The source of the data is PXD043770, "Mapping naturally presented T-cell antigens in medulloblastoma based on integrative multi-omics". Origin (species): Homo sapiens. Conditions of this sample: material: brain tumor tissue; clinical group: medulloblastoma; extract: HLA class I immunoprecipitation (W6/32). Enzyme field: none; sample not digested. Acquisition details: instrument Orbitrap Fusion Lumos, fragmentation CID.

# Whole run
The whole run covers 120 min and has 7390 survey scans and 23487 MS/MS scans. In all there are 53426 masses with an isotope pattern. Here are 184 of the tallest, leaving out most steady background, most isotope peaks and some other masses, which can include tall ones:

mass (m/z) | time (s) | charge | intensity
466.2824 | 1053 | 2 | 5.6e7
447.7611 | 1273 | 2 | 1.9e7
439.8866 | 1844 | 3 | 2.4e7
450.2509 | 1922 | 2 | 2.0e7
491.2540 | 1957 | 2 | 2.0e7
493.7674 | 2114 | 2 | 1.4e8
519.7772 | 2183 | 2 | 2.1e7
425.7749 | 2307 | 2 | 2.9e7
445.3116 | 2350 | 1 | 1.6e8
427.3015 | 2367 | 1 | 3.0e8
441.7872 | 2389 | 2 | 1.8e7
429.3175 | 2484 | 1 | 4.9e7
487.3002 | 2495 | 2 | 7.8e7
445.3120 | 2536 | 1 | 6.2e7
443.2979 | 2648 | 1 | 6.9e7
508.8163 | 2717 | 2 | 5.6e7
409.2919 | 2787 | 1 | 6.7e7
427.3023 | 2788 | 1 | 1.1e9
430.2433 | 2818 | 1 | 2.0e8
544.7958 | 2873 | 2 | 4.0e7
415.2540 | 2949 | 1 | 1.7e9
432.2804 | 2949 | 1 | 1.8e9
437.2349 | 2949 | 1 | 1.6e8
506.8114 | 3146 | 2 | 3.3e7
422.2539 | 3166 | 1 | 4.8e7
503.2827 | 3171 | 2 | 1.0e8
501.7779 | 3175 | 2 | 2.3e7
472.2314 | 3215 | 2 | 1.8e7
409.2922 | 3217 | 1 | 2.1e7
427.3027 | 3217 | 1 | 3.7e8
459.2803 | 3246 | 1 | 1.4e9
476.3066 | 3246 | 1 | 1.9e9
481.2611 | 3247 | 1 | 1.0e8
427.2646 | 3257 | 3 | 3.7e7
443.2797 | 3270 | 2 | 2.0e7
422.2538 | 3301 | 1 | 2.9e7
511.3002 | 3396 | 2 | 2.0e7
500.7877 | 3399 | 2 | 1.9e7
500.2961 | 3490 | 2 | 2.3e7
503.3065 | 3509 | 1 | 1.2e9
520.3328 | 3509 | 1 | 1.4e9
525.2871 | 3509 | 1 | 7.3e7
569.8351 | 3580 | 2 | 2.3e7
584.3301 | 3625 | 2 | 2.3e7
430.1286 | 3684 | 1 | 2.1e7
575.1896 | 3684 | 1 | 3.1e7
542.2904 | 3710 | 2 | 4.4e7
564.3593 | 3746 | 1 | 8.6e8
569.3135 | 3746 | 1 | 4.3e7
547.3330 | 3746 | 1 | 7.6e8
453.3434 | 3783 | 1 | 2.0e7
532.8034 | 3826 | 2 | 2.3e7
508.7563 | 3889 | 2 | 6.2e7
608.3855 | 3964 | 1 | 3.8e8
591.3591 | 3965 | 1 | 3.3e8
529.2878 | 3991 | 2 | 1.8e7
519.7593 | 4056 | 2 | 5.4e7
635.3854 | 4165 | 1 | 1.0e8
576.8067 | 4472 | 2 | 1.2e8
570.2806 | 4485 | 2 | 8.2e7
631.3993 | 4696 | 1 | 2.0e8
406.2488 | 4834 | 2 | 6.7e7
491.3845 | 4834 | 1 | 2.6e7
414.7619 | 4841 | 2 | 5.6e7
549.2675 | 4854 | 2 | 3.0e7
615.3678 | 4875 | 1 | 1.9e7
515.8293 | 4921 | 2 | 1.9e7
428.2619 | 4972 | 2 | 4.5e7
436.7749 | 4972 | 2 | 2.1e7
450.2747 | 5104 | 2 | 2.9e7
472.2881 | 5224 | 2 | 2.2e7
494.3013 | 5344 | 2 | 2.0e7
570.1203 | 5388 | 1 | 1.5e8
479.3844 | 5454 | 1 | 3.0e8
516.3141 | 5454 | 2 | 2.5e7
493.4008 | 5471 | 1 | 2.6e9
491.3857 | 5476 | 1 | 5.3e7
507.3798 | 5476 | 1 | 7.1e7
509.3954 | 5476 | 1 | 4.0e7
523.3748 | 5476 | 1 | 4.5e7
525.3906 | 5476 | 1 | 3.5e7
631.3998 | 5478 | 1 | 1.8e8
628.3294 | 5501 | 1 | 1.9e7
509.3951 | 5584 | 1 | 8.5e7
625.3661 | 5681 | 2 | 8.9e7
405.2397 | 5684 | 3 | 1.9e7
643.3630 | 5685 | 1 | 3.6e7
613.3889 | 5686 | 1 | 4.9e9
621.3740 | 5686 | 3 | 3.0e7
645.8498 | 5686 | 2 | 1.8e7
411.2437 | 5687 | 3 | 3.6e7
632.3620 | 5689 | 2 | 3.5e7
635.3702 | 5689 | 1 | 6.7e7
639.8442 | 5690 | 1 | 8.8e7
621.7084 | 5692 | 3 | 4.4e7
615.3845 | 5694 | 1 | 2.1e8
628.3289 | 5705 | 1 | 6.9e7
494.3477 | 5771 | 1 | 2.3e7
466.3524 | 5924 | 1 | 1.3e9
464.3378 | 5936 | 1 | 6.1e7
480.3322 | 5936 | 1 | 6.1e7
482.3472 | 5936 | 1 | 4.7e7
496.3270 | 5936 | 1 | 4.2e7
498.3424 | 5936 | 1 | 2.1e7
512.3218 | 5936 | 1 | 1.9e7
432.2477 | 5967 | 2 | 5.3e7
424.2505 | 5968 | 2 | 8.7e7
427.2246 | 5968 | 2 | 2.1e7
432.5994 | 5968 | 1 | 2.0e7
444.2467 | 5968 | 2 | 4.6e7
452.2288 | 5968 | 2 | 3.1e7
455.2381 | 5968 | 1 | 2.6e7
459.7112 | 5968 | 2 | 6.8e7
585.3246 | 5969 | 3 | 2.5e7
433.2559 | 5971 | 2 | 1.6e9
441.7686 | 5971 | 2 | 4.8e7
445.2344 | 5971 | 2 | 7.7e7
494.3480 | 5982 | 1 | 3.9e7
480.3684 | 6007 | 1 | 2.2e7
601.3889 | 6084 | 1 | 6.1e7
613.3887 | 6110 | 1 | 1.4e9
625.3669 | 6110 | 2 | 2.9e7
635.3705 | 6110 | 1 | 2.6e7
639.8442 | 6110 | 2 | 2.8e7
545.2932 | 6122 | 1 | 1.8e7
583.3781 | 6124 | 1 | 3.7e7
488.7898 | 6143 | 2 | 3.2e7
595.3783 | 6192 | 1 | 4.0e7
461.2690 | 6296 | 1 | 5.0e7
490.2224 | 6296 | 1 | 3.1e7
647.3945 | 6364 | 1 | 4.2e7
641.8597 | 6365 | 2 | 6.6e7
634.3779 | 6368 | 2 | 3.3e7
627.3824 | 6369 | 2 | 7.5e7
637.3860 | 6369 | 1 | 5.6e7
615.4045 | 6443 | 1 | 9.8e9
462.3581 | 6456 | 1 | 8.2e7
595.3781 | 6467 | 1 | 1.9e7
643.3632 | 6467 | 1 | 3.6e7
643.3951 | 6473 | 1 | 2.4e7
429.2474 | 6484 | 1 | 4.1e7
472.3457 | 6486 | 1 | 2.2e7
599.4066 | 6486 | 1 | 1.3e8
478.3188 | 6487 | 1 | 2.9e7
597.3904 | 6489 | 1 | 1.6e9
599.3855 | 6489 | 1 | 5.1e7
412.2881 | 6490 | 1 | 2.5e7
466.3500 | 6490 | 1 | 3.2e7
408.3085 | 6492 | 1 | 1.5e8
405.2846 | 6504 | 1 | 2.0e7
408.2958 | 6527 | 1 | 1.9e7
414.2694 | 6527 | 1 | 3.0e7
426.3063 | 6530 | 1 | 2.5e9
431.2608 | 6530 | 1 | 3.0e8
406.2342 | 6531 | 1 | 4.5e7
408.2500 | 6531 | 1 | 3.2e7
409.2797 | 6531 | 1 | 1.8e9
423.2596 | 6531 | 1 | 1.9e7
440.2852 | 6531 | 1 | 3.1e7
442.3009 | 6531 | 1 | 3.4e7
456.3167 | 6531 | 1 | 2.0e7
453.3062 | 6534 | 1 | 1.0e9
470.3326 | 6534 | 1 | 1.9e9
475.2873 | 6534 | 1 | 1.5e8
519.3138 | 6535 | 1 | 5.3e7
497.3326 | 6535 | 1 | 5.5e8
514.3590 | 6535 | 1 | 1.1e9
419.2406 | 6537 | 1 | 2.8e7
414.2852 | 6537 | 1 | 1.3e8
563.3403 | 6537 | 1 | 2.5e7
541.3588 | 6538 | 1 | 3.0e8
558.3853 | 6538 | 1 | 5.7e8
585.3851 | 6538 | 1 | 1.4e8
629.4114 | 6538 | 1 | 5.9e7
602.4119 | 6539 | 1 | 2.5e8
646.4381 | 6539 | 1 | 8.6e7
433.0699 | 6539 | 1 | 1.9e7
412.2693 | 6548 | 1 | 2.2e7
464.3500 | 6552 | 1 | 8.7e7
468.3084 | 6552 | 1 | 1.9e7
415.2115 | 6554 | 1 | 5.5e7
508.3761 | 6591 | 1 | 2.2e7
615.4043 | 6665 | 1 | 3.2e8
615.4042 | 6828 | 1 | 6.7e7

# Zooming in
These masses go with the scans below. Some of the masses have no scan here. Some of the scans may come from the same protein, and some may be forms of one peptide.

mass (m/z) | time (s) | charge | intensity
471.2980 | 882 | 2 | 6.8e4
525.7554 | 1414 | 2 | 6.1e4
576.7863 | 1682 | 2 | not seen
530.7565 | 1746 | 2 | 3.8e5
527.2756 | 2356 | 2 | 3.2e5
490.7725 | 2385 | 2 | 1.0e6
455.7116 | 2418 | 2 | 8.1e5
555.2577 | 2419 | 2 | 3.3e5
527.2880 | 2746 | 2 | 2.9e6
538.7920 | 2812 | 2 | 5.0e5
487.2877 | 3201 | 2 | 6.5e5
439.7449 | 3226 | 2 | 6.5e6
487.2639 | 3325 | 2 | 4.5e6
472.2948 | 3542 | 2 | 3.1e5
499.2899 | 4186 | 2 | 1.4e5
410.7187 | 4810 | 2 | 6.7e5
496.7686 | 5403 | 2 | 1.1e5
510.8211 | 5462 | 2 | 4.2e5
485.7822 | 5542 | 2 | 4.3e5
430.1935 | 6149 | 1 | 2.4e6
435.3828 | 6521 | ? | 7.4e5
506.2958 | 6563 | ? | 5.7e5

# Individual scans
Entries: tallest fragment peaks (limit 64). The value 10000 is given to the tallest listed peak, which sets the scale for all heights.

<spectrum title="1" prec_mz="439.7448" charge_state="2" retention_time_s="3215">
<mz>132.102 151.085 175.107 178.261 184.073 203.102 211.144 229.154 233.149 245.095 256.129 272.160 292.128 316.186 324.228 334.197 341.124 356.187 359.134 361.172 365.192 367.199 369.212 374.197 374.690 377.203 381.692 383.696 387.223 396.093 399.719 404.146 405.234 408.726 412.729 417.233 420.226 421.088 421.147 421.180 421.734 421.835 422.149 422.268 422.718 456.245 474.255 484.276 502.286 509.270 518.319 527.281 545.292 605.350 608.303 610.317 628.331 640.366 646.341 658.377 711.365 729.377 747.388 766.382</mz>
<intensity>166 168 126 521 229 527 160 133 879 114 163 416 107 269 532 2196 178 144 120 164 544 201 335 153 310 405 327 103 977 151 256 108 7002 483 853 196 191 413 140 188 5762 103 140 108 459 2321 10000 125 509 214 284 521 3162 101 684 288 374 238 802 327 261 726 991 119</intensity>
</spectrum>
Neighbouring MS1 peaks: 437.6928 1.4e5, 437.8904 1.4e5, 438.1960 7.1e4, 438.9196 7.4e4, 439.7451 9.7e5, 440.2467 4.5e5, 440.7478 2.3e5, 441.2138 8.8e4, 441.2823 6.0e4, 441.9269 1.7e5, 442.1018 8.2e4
Likeliest peptide: TTASIATTL
Est. probability: 99%
Alternative assignments: none close
Matched peaks:
- y1, 132.102
- y2, 233.149
- y3, 334.197
- y4, 405.234
- y5, 518.319
- y6, 605.350
- b2, 203.102
- b4, 361.172
- b5, 474.255
- b6, 545.292
- b7, 646.341
- b8, 747.388
- y3-H2O, 316.186
- y4-H2O, 387.223
- y7-H2O, 658.377
- b3-H2O, 256.129
- b5-H2O, 456.245
- b6-H2O, 527.281
- b7-H2O, 628.331
- b8-H2O, 729.377
- a2, 175.107
- int. ASI, 272.160

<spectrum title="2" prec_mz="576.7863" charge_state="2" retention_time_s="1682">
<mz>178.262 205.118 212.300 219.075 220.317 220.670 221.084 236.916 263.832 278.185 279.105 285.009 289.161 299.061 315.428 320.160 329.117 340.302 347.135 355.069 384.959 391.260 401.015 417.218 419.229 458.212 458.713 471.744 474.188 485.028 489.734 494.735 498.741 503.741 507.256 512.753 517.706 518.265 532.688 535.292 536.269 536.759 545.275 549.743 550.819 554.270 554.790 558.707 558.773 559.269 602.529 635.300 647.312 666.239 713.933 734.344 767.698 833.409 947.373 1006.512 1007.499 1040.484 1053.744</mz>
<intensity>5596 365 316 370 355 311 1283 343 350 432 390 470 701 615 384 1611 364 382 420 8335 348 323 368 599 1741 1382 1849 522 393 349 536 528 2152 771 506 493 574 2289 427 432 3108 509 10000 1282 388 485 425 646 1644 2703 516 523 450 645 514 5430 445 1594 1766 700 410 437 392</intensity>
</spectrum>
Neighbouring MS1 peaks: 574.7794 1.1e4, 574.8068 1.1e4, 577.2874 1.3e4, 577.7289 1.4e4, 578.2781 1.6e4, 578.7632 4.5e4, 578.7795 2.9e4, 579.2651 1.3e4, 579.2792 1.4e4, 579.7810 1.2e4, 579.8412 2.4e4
Likeliest peptide: GVYVSETQNR
Est. probability: 99%
Alternative assignments: none close
Matched peaks:
- y2, 289.161
- y3, 417.218
- y4, 518.265
- y5, 647.312
- y6, 734.344
- y7, 833.409
- y8++, 498.741
- b3, 320.160
- b4, 419.229
- b6, 635.300
- y8-H2O++, 489.734

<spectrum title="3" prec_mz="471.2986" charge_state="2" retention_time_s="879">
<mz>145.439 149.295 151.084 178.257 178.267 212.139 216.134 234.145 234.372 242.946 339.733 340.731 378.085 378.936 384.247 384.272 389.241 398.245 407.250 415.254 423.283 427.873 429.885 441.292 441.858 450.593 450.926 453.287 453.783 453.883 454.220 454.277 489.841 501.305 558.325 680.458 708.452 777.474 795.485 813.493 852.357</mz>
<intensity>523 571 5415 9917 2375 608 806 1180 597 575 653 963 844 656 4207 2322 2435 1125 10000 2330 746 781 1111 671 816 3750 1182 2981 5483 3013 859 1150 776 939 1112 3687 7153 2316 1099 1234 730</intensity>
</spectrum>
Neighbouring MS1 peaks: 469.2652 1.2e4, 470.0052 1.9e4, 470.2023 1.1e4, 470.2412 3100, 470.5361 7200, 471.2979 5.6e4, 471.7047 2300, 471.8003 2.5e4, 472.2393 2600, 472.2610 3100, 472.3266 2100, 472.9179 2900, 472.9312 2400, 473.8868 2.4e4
Likeliest peptide: RVKGPGISK
Est. probability: 99%
Alternative assignments: none close
Matched peaks:
- y2, 234.145
- y5, 501.305
- y6, 558.325
- b3, 384.272
- b4, 441.292
- b7, 708.452
- b8, 795.485
- b8++, 398.245
- y2-H2O, 216.134
- b4-H2O, 423.283
- b8-H2O, 777.474
- b8-H2O++, 389.241
- a7, 680.458

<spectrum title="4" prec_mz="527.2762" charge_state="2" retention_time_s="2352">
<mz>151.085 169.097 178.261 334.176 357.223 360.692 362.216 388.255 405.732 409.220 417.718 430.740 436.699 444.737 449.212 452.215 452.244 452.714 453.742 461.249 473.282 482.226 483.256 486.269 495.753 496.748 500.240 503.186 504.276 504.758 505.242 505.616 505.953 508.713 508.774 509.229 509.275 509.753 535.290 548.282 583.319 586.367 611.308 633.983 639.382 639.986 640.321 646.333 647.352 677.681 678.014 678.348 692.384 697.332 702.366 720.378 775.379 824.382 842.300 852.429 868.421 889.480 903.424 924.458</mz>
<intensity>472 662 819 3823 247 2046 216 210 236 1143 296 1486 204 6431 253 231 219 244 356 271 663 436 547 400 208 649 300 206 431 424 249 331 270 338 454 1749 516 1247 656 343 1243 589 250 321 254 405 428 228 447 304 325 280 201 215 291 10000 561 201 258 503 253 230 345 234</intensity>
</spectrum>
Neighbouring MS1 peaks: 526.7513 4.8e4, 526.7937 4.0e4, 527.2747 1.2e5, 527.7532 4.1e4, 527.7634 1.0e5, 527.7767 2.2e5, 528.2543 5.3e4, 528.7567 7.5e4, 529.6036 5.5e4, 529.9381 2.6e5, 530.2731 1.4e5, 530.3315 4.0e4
Likeliest peptide: RSLPEHPAF
Est. probability: 90%
Alternative assignments: none close
Matched peaks:
- y3, 334.176
- y6, 697.332
- b3, 357.223
- b5, 583.319
- b6, 720.378
- b6++, 360.692
- b7++, 409.220
- b8++, 444.737
- b6-H2O, 702.366
- a6, 692.384
- int. PA, 169.097

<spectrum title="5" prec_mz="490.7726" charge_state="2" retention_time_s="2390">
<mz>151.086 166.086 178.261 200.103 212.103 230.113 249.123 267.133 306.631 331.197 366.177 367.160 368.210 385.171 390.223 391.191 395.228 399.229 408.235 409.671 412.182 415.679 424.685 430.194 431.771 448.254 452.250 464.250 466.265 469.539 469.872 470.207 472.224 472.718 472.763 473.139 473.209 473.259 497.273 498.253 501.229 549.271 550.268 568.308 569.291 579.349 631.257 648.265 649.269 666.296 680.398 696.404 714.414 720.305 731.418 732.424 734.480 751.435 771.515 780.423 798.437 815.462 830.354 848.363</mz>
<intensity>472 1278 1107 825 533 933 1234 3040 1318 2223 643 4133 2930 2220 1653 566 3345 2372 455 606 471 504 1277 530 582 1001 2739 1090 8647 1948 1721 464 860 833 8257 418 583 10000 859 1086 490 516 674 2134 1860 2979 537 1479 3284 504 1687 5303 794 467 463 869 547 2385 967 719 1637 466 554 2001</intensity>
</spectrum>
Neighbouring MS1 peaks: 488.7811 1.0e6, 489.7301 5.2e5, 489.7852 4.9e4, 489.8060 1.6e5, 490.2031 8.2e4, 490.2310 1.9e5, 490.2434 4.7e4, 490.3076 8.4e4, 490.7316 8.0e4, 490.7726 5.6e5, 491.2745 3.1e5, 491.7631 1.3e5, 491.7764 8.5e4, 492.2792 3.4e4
Likeliest peptide: QTATIAKTF
Est. probability: 99%
Alternative assignments: none close
Matched peaks:
- y1, 166.086
- y2, 267.133
- y3, 395.228
- y4, 466.265
- y5, 579.349
- y6, 680.398
- y7, 751.435
- b2, 230.113
- b7, 714.414
- b8, 815.462
- b8++, 408.235
- y2-H2O, 249.123
- y4-H2O, 448.254
- b2-H2O, 212.103
- b4-NH3, 385.171
- b5-H2O, 497.273
- b5-NH3, 498.253
- b6-H2O, 568.308
- b6-NH3, 569.291
- b7-H2O, 696.404
- b8-NH3, 798.437
- b8-H2O++, 399.229

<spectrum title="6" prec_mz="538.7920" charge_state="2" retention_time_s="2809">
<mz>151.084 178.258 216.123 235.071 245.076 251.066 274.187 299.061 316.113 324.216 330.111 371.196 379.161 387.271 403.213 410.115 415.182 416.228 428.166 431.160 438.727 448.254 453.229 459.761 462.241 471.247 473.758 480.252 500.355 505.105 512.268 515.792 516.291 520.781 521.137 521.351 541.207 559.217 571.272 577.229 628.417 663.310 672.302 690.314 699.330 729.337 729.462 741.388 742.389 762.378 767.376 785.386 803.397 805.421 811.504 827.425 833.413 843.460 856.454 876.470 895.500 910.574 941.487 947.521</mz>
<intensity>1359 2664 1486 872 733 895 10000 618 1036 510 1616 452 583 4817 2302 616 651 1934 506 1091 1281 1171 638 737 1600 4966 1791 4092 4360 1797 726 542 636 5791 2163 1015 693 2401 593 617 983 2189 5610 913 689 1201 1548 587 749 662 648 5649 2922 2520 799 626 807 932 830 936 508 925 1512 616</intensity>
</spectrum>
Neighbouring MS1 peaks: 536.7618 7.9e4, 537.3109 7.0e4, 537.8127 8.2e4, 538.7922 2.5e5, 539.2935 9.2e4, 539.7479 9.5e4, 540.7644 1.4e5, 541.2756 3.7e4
Likeliest peptide: EAM[+15.9949]TQIIRV
Est. probability: 99%
Alternative assignments: none close
Matched peaks:
- y2, 274.187
- y3, 387.271
- y4, 500.355
- y5, 628.417
- y6, 729.462
- b5, 577.229
- b6, 690.314
- b7, 803.397
- b8++, 480.252
- b3-H2O, 330.111
- b4-H2O, 431.160
- b5-H2O, 559.217
- b6-H2O, 672.302
- b7-H2O, 785.386
- b8-CH4SO, 895.500
- b8-H2O, 941.487
- b8-H2O++, 471.247

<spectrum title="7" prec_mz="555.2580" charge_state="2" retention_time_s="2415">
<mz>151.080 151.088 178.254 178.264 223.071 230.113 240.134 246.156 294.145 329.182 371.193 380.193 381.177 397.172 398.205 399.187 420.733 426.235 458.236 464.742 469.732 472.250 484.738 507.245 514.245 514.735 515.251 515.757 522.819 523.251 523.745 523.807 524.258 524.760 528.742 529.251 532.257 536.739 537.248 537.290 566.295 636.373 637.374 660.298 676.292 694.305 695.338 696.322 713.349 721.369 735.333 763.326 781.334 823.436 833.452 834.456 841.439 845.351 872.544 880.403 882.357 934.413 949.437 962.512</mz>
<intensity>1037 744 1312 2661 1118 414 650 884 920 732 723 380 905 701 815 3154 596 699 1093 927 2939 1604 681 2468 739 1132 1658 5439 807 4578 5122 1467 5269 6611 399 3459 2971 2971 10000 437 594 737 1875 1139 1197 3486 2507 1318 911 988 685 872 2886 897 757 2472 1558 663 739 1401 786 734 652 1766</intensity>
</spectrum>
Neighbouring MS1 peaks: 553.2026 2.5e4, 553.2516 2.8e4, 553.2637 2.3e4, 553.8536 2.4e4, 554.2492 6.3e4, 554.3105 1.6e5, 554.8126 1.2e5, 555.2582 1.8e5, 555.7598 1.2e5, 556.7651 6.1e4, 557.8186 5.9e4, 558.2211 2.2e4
Likeliest peptide: unidentified

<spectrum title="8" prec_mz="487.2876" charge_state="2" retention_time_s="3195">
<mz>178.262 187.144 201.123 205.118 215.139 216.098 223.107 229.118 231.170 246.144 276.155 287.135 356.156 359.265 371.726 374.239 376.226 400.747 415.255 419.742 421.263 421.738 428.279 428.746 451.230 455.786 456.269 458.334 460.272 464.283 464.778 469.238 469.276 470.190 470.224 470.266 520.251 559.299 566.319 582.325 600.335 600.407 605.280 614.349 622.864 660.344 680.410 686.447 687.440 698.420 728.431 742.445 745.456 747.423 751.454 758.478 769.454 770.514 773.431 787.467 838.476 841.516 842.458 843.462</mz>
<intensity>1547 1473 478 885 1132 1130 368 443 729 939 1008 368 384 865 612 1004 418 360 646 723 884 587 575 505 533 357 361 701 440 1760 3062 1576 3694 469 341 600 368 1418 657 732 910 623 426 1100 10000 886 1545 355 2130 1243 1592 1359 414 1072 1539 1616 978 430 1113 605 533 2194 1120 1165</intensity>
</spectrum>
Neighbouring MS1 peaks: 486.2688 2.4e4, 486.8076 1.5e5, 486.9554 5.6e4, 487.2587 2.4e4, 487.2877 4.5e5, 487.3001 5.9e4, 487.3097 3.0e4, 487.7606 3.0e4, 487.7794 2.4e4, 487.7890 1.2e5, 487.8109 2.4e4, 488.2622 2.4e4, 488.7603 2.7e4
Likeliest peptide: NTASILKNI
Est. probability: 99%
Alternative assignments: none close
Matched peaks:
- y2, 246.144
- y3, 374.239
- y5, 600.407
- y6, 687.440
- y7, 758.478
- b2, 216.098
- b3, 287.135
- b6, 600.335
- b7, 728.431
- b8++, 421.738
- y2-NH3, 229.118
- y8-H2O, 841.516
- y8-H2O++, 421.263
- b4-H2O, 356.156
- b5-H2O, 469.238
- b5-NH3, 470.224
- b6-H2O, 582.325

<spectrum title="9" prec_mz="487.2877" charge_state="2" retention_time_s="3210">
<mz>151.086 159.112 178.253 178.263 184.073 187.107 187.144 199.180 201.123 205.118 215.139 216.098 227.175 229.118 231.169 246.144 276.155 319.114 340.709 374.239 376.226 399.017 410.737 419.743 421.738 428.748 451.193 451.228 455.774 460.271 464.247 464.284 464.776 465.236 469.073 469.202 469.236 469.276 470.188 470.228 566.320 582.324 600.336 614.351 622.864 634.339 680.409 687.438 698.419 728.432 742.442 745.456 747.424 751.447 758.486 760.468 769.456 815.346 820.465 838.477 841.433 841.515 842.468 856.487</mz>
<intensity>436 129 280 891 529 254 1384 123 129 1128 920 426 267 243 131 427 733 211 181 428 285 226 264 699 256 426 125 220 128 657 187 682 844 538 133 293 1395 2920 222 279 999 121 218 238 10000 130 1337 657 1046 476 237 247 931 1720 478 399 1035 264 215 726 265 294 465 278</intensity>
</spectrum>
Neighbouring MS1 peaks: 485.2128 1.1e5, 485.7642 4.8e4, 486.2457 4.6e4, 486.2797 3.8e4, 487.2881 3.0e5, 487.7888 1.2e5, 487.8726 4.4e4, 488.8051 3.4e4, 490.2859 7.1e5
The same precursor as scan 8 and at about the same time. Shared peaks include that scan's b2, b6, b7, b8++, y2, y3 and y6.
Likeliest peptide: NTASILKNI
Est. probability: 90%
Alternative assignments: none close
Matched peaks:
- y2, 246.144
- y3, 374.239
- y6, 687.438
- b2, 216.098
- b6, 600.336
- b7, 728.432
- b8, 842.468
- b8++, 421.738
- y2-NH3, 229.118
- y8-H2O, 841.515
- b5-H2O, 469.236
- b5-NH3, 470.228
- b6-H2O, 582.324

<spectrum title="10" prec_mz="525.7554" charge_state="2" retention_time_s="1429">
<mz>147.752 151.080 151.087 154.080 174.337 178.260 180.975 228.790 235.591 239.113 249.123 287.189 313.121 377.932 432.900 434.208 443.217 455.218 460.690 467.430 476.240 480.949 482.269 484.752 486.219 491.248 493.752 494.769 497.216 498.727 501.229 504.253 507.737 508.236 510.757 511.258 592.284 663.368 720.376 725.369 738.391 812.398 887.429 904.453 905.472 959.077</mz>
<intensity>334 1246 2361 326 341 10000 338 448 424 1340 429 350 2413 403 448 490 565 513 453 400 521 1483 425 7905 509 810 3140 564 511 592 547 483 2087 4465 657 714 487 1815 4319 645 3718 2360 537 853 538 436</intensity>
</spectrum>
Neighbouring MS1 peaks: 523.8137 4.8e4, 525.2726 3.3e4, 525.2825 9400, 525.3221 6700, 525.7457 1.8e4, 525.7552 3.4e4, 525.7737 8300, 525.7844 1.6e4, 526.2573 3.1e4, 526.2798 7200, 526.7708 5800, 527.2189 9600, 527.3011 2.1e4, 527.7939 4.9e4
Likeliest peptide: HTSAVNKM[+15.9949]F
Est. probability: 98%
Alternative assignments: none close
Matched peaks:
- y2, 313.121
- y6, 725.369
- y7, 812.398
- b2, 239.113
- b7, 738.391
- b8++, 443.217
- y2-CH4SO, 249.123
- b6-H2O, 592.284
- b7-H2O, 720.376
- b8-H2O++, 434.208

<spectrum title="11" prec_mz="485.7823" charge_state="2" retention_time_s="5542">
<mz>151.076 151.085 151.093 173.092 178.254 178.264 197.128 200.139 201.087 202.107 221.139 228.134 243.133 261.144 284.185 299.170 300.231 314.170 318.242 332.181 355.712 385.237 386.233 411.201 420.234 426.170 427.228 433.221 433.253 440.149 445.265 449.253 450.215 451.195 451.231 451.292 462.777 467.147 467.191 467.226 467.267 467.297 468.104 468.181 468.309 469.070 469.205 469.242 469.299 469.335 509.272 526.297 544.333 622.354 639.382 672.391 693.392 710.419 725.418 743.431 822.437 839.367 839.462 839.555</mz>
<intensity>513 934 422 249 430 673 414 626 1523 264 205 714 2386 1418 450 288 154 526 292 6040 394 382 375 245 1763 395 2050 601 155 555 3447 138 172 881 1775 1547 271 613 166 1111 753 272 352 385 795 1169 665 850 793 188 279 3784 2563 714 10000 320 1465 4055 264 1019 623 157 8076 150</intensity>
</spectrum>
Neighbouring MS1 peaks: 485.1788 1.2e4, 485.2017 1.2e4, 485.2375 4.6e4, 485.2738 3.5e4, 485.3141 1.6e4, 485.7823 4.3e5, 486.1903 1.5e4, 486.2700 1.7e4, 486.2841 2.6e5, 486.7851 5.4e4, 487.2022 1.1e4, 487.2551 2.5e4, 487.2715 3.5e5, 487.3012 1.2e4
Likeliest peptide: NIAQVLAEL
Est. probability: 99%
Alternative assignments: none close
Matched peaks:
- y2, 261.144
- y3, 332.181
- y4, 445.265
- y5, 544.333
- y6, 672.391
- y7, 743.431
- b2, 228.134
- b3, 299.170
- b4, 427.228
- b5, 526.297
- b6, 639.382
- b7, 710.419
- b8, 839.462
- y2-H2O, 243.133
- y3-H2O, 314.170
- y7-H2O, 725.418
- b5-NH3, 509.272
- b6-NH3, 622.354
- b7-NH3, 693.392
- b8-NH3, 822.437
- a2, 200.139
- int. AE-CO, 173.092
- int. AE, 201.087

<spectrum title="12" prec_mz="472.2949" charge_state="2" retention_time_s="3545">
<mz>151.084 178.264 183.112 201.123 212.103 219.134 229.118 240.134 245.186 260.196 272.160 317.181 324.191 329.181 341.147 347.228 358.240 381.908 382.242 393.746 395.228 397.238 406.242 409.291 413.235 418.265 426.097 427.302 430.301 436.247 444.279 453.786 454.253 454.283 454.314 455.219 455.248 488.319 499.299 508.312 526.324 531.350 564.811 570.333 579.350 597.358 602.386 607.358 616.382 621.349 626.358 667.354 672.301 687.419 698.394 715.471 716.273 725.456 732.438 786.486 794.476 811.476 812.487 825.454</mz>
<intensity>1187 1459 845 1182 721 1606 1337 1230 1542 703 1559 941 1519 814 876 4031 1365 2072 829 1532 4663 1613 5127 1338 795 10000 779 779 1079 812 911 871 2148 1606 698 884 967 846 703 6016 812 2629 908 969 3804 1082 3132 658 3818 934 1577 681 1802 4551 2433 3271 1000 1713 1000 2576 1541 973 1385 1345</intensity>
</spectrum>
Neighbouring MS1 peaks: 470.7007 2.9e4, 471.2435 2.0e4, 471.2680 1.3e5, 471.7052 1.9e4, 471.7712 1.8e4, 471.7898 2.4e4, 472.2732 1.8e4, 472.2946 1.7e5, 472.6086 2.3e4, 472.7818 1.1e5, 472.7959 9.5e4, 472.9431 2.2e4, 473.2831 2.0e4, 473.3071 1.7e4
Likeliest peptide: EVIALAKSL
Est. probability: 99%
Alternative assignments: none close
Matched peaks:
- y2, 219.134
- y3, 347.228
- y4, 418.265
- y5, 531.350
- y6, 602.386
- y7, 715.471
- y7++, 358.240
- b2, 229.118
- b4, 413.235
- b5, 526.324
- b6, 597.358
- b7, 725.456
- b8, 812.487
- b3-H2O, 324.191
- b4-H2O, 395.228
- b5-H2O, 508.312
- b6-H2O, 579.350
- b8-H2O, 794.476
- a2, 201.123
Probable second peptide in the scan: ASVAWAVLK (2+), giving y2 260.196, b4 329.181, y4 430.301, y5 616.382, y6 687.419, y7 786.486

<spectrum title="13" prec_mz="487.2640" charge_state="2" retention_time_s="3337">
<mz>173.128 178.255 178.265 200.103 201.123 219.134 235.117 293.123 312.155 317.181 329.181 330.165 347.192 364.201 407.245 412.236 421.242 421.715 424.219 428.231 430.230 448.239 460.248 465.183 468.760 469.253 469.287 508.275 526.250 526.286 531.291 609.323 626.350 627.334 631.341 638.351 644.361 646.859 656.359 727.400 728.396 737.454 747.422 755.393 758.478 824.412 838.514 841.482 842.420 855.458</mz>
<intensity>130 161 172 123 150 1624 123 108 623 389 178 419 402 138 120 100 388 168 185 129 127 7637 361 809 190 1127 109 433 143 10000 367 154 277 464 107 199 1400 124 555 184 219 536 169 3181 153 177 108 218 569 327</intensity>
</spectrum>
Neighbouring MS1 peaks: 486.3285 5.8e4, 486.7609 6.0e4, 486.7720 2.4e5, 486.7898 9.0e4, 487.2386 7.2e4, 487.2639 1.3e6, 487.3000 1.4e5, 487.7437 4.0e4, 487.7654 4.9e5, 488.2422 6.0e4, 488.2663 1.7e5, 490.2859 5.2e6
Likeliest peptide: EVTPVTGASL
Est. probability: 99%
Alternative assignments: none close
Matched peaks:
- y2, 219.134
- y4, 347.192
- y5, 448.239
- y7, 644.361
- b3, 330.165
- b5, 526.286
- b6, 627.334
- b8, 755.393
- b9, 842.420
- y4-H2O, 329.181
- y5-H2O, 430.230
- y7-H2O, 626.350
- y8-H2O, 727.400
- b3-H2O, 312.155
- b5-H2O, 508.275
- b6-H2O, 609.323
- b9-H2O, 824.412
- a2, 201.123
Probable second peptide in the scan: EVINTVAQV (2+), giving y3 317.181, y6 631.341, b6 656.359, b8 855.458

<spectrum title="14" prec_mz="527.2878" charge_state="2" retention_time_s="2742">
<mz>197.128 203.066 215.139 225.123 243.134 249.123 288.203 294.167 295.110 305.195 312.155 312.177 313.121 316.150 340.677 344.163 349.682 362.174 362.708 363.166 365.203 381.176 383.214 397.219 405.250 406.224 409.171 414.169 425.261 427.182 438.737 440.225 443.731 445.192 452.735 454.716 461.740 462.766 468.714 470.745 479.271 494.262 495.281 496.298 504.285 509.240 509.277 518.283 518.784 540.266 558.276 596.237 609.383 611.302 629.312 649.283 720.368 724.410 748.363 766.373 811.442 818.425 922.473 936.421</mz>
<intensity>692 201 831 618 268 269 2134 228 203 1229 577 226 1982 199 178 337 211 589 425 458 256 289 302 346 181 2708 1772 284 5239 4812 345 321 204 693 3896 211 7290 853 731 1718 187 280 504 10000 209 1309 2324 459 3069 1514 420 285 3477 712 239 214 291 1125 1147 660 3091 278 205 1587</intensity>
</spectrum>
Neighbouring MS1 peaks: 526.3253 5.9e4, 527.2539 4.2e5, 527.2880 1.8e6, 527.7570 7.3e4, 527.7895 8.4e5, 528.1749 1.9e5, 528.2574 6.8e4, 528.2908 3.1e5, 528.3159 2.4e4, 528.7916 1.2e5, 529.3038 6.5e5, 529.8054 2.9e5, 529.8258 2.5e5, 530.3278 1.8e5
Likeliest peptide: ELSDIAHRI
Est. probability: 99%
Alternative assignments: none close
Matched peaks:
- y2, 288.203
- y3, 425.261
- y4, 496.298
- y5, 609.383
- y5++, 305.195
- y6, 724.410
- y6++, 362.708
- y7, 811.442
- y7++, 406.224
- y8++, 462.766
- b2, 243.134
- b4, 445.192
- b5, 558.276
- b6, 629.312
- b7, 766.373
- b8, 922.473
- b8++, 461.740
- y4-NH3, 479.271
- y7-H2O++, 397.219
- b2-H2O, 225.123
- b3-H2O, 312.155
- b4-H2O, 427.182
- b5-H2O, 540.266
- b6-H2O, 611.302
- b7-H2O, 748.363
- b8-H2O++, 452.735
- a2, 215.139
- parent-H2O++, 518.283
- int. SD, 203.066
- int. HR, 294.167
- int. LSD, 316.150
- int. AHR, 365.203

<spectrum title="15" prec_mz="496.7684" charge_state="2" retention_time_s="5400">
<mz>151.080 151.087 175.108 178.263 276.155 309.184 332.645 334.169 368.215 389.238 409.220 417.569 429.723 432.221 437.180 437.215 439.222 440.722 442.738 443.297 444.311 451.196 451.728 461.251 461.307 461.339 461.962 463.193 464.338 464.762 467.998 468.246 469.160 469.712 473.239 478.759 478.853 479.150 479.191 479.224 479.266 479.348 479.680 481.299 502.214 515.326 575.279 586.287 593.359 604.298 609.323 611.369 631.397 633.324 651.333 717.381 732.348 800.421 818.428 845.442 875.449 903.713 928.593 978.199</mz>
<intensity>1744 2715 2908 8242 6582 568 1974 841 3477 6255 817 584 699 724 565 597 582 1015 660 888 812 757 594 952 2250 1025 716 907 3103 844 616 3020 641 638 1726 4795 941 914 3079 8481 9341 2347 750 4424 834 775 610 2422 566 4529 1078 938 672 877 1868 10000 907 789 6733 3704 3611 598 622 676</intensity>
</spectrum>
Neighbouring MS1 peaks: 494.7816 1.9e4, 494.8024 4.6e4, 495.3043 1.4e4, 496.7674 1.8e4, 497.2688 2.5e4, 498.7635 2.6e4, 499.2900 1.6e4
Likeliest peptide: EIVDFLTGV
Est. probability: 99%
Alternative assignments: none close
Matched peaks:
- y2, 175.108
- y3, 276.155
- y4, 389.238
- y6, 651.333
- b5, 604.298
- b6, 717.381
- b7, 818.428
- b8, 875.449
- y6-H2O, 633.324
- b4-H2O, 439.222
- b5-H2O, 586.287
- b7-H2O, 800.421

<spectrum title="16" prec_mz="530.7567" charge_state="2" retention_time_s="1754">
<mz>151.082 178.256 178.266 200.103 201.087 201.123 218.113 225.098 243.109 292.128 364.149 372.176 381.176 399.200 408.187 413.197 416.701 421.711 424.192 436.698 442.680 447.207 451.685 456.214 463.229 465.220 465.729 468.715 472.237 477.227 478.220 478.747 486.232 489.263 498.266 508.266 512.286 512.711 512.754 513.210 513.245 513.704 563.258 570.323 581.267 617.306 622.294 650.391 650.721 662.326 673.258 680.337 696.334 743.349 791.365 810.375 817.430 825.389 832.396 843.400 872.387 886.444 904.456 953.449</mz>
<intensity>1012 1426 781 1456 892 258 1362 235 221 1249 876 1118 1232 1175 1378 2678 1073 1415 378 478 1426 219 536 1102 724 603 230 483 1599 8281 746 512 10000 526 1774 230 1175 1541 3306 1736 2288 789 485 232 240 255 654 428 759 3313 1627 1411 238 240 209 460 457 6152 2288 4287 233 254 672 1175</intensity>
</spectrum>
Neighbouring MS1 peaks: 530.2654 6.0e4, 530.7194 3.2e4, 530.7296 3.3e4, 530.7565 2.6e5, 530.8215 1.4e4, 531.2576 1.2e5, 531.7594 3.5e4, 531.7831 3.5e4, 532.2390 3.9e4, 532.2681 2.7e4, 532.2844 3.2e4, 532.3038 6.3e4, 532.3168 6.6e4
Likeliest peptide: EVSQHVYQA
Est. probability: 99%
Alternative assignments: none close
Matched peaks:
- y2, 218.113
- y3, 381.176
- y5, 617.306
- y7, 832.396
- y7++, 416.701
- b5, 581.267
- b6, 680.337
- b7, 843.400
- b8++, 486.232
- y2-H2O, 200.103
- y2-NH3, 201.087
- y3-NH3, 364.149
- y7-NH3++, 408.187
- b5-H2O, 563.258
- b6-H2O, 662.326
- b7-H2O, 825.389
- b7-H2O++, 413.197
- b8-H2O, 953.449
- b8-H2O++, 477.227
- a2, 201.123
- int. YQ, 292.128

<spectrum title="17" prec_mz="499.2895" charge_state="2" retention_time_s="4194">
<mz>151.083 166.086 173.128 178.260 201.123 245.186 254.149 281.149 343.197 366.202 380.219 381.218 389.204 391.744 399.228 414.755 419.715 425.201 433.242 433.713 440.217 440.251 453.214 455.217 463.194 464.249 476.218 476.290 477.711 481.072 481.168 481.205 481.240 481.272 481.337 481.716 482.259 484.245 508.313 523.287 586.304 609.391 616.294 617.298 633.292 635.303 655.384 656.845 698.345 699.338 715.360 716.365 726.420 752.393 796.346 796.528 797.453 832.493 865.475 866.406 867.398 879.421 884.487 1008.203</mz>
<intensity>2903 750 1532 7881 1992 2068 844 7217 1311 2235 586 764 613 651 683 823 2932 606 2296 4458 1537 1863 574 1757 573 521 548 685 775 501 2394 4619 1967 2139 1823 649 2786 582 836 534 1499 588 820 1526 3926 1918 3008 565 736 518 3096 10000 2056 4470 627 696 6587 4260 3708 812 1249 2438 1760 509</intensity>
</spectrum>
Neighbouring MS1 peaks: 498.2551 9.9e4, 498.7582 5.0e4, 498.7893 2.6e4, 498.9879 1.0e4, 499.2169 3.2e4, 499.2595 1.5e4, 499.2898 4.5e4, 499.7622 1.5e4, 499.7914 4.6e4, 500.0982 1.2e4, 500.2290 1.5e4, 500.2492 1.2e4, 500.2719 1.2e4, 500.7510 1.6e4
Likeliest peptide: ISAAFKTLF
Est. probability: 99%
Alternative assignments: none close
Matched peaks:
- y1, 166.086
- y3, 380.219
- y4, 508.313
- y5, 655.384
- y6, 726.420
- y7, 797.453
- y7++, 399.228
- y8, 884.487
- b2, 201.123
- b4, 343.197
- b8, 832.493
- b3-H2O, 254.149
- a2, 173.128

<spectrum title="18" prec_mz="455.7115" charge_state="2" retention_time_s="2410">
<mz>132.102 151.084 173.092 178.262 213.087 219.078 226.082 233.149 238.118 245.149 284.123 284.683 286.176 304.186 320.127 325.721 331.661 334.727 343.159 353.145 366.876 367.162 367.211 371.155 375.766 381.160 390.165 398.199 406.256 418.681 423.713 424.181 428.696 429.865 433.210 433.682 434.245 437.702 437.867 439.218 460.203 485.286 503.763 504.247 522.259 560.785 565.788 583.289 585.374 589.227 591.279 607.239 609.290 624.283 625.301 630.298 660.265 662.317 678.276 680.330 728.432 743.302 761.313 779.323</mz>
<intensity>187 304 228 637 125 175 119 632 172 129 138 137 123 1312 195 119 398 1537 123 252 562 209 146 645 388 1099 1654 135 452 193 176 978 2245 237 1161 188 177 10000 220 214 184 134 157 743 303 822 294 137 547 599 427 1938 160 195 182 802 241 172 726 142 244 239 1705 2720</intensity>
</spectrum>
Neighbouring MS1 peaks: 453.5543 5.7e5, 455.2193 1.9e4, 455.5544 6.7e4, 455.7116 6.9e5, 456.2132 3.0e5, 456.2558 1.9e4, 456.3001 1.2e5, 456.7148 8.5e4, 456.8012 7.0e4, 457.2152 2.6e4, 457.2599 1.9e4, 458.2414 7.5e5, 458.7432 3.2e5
Likeliest peptide: ETASAM[+15.9949]ATL
Est. probability: 99%
Alternative assignments: none close
Matched peaks:
- y1, 132.102
- y2, 233.149
- y3, 304.186
- y5, 522.259
- y6, 609.290
- y7, 680.330
- b5, 460.203
- b6, 607.239
- b7, 678.276
- b8, 779.323
- y3-H2O, 286.176
- y4-H2O, 433.210
- y5-H2O, 504.247
- y6-H2O, 591.279
- y7-H2O, 662.317
- b2-H2O, 213.087
- b3-H2O, 284.123
- b4-H2O, 371.155
- b6-H2O, 589.227
- b7-H2O, 660.265
- b8-H2O, 761.313
- parent-CH4SO++, 423.713
- int. M[+15.9949]AT, 320.127

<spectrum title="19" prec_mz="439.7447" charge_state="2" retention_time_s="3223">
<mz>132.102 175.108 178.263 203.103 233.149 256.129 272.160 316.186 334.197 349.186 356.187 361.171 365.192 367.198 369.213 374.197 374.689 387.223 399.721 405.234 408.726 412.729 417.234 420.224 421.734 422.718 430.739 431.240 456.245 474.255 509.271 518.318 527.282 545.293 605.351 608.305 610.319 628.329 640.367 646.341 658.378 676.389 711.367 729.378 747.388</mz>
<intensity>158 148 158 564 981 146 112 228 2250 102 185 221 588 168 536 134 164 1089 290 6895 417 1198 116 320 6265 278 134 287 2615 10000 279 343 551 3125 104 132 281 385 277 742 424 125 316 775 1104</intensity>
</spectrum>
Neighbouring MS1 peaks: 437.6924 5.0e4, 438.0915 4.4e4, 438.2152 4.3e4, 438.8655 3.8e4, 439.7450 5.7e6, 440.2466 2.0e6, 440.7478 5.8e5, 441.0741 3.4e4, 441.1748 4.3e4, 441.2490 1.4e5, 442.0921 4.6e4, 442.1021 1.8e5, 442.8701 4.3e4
The same precursor as scan 1 and at about the same time. Shared peaks include that scan's b7, b8, y1, y2, y3, y4, y5 and y6.
Likeliest peptide: TTASIATTL
Est. probability: 99%
Alternative assignments: none close
Matched peaks:
- y1, 132.102
- y2, 233.149
- y3, 334.197
- y4, 405.234
- y5, 518.318
- y6, 605.351
- y7, 676.389
- b2, 203.103
- b4, 361.171
- b5, 474.255
- b6, 545.293
- b7, 646.341
- b8, 747.388
- y3-H2O, 316.186
- y4-H2O, 387.223
- y7-H2O, 658.378
- b3-H2O, 256.129
- b5-H2O, 456.245
- b6-H2O, 527.282
- b7-H2O, 628.329
- b8-H2O, 729.378
- a2, 175.108
- parent-H2O++, 430.739
- int. ASI, 272.160

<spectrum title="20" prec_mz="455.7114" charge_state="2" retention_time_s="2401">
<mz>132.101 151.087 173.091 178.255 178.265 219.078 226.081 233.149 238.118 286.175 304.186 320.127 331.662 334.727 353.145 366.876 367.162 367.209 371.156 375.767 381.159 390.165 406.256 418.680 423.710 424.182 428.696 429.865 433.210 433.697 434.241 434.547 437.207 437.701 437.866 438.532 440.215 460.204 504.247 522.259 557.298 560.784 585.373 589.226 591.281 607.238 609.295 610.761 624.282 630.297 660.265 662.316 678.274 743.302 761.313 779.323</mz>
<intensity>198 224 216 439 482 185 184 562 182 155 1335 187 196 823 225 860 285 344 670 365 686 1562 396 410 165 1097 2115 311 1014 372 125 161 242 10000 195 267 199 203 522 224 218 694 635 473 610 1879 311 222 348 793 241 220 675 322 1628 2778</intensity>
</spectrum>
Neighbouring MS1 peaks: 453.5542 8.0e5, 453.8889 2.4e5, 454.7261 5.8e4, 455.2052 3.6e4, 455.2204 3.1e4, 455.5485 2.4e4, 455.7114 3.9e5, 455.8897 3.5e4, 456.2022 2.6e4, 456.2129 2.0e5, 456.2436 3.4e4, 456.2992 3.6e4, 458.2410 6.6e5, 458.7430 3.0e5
Same precursor as scan 18 and at about the same time. Shared peaks include that scan's b6, b7, b8, y1, y2, y3, y5 and y6.
Likeliest peptide: ETASAM[+15.9949]ATL
Est. probability: 99%
Alternative assignments: none close
Matched peaks:
- y1, 132.101
- y2, 233.149
- y3, 304.186
- y5, 522.259
- y6, 609.295
- b5, 460.204
- b6, 607.238
- b7, 678.274
- b8, 779.323
- y3-H2O, 286.175
- y4-H2O, 433.210
- y5-H2O, 504.247
- y6-H2O, 591.281
- y7-H2O, 662.316
- b4-H2O, 371.156
- b6-H2O, 589.226
- b7-H2O, 660.265
- b8-H2O, 761.313
- int. M[+15.9949]AT, 320.127

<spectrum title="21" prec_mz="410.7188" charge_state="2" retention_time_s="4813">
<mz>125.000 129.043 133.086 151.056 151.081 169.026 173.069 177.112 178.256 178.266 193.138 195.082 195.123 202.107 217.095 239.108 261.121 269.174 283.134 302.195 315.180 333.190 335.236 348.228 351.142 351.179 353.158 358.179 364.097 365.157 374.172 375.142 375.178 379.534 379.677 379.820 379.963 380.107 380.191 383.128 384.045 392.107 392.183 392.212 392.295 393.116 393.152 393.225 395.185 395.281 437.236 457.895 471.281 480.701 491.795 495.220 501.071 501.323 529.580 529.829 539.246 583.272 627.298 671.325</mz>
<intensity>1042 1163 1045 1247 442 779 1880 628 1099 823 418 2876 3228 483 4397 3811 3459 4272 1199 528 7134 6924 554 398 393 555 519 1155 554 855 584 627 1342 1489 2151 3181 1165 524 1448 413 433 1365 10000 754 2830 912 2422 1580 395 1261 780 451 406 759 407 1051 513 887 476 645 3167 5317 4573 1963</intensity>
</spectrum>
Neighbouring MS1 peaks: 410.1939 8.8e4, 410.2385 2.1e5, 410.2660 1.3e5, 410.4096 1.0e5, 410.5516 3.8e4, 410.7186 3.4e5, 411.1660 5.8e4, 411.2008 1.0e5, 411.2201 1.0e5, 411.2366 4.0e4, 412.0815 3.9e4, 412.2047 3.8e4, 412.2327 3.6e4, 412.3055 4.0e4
Likeliest peptide: not identified

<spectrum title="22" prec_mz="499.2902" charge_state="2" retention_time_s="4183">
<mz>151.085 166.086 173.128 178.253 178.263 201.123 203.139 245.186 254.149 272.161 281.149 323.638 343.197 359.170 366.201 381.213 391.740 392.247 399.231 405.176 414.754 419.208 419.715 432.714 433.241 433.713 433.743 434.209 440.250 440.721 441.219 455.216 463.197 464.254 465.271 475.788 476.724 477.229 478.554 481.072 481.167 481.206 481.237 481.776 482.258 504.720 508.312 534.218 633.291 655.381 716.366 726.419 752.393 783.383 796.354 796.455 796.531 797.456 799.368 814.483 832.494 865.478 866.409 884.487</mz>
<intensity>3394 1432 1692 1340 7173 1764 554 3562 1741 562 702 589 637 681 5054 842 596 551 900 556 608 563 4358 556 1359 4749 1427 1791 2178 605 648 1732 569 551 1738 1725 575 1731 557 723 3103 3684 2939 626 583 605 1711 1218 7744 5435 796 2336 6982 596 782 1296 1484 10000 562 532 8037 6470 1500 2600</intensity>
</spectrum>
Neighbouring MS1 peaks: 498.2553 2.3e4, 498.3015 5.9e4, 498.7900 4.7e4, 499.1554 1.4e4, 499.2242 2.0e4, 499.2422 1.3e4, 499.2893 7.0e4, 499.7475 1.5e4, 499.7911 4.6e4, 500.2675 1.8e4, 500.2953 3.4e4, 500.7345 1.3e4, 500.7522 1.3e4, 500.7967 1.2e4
The same precursor as scan 17 and at about the same time. Recurring here: scan 17's b8, y1, y4, y5, y6, y7, y7++ and y8.
Likeliest peptide: ISAAFKTLF
Est. probability: 99%
Alternative assignments: none close
Matched peaks:
- y1, 166.086
- y4, 508.312
- y5, 655.381
- y6, 726.419
- y7, 797.456
- y7++, 399.231
- y8, 884.487
- b2, 201.123
- b3, 272.161
- b4, 343.197
- b8, 832.494
- y8-H2O++, 433.743
- b3-H2O, 254.149
- b8-H2O, 814.483
- a2, 173.128

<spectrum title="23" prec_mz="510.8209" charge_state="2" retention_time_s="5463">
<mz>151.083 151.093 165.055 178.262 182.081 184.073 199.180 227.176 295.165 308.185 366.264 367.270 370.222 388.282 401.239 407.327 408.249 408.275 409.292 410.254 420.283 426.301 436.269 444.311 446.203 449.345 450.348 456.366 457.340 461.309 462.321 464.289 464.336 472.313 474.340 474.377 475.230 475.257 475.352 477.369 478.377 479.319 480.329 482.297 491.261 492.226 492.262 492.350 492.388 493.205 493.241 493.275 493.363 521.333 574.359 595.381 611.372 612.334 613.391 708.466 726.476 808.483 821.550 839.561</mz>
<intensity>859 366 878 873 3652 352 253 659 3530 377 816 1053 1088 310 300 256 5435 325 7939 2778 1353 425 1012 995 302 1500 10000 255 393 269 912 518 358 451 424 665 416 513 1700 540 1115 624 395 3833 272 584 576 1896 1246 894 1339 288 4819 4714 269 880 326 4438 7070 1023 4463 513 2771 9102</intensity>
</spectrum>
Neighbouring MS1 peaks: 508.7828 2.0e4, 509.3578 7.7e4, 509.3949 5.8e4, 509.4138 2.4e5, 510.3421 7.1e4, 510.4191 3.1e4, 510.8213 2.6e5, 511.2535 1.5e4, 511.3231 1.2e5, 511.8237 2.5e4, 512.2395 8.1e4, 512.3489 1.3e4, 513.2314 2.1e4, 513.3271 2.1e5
Likeliest peptide: IVTSVLLLY
Est. probability: 99%
Alternative assignments: none close
Matched peaks:
- y1, 182.081
- y2, 295.165
- y3, 408.249
- y4, 521.333
- y7, 808.483
- b4, 401.239
- b6, 613.391
- b7, 726.476
- b8, 839.561
- b5-H2O, 482.297
- b6-H2O, 595.381
- b7-H2O, 708.466
- b8-H2O, 821.550
- int. LL-CO, 199.180
- int. LL, 227.176

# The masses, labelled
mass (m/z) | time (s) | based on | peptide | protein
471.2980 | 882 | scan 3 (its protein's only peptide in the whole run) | RVKGPGISK | ENTPD1 (rests on one peptide)
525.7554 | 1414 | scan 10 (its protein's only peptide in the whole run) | HTSAVNKM[+15.9949]F | FBXO4 (rests on one peptide)
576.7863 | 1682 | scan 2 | GVYVSETQNR | NUP160
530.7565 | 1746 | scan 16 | EVSQHVYQA | AP1B1
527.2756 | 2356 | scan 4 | RSLPEHPAF | TBC1D9 (or a close relative)
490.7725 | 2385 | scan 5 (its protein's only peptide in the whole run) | QTATIAKTF | PHF21A (rests on one peptide)
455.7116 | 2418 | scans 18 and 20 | ETASAM[+15.9949]ATL | KDM5B
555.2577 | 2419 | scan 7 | unknown | -
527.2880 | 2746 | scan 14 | ELSDIAHRI | ALDOA
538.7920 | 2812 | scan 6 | EAM[+15.9949]TQIIRV | NFYA
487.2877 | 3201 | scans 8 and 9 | NTASILKNI | DST
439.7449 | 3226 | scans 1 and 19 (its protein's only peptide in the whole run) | TTASIATTL | PIP5K1C (rests on one peptide)
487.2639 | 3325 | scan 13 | EVTPVTGASL | ADAR
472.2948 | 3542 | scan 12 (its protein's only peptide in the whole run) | EVIALAKSL | TCEA2 (rests on one peptide)
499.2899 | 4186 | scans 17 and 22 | ISAAFKTLF | ANXA5
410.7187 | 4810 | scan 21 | unknown | -
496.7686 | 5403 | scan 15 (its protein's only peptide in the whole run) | EIVDFLTGV | KANSL3 (rests on one peptide)
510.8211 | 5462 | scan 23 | IVTSVLLLY | TBC1D9 (or a close relative)
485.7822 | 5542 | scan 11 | NIAQVLAEL | AP1B1 (or a close relative)
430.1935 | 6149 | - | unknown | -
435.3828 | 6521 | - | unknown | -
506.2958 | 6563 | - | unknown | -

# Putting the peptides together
- Scans 4 and 23: 2 peptides of TBC1 domain family member 9 (TBC1D9, Q6ZT07). These scans cover residues 566-574 and 605-613 of its 1266 residues. Each could also come from a close relative.
- Scans 11 and 16: 2 peptides of AP-1 complex subunit beta-1 (AP1B1, Q10567). These scans cover residues 350-358 and 934-942 of its 949 residues. 1 of the peptides could also come from a close relative.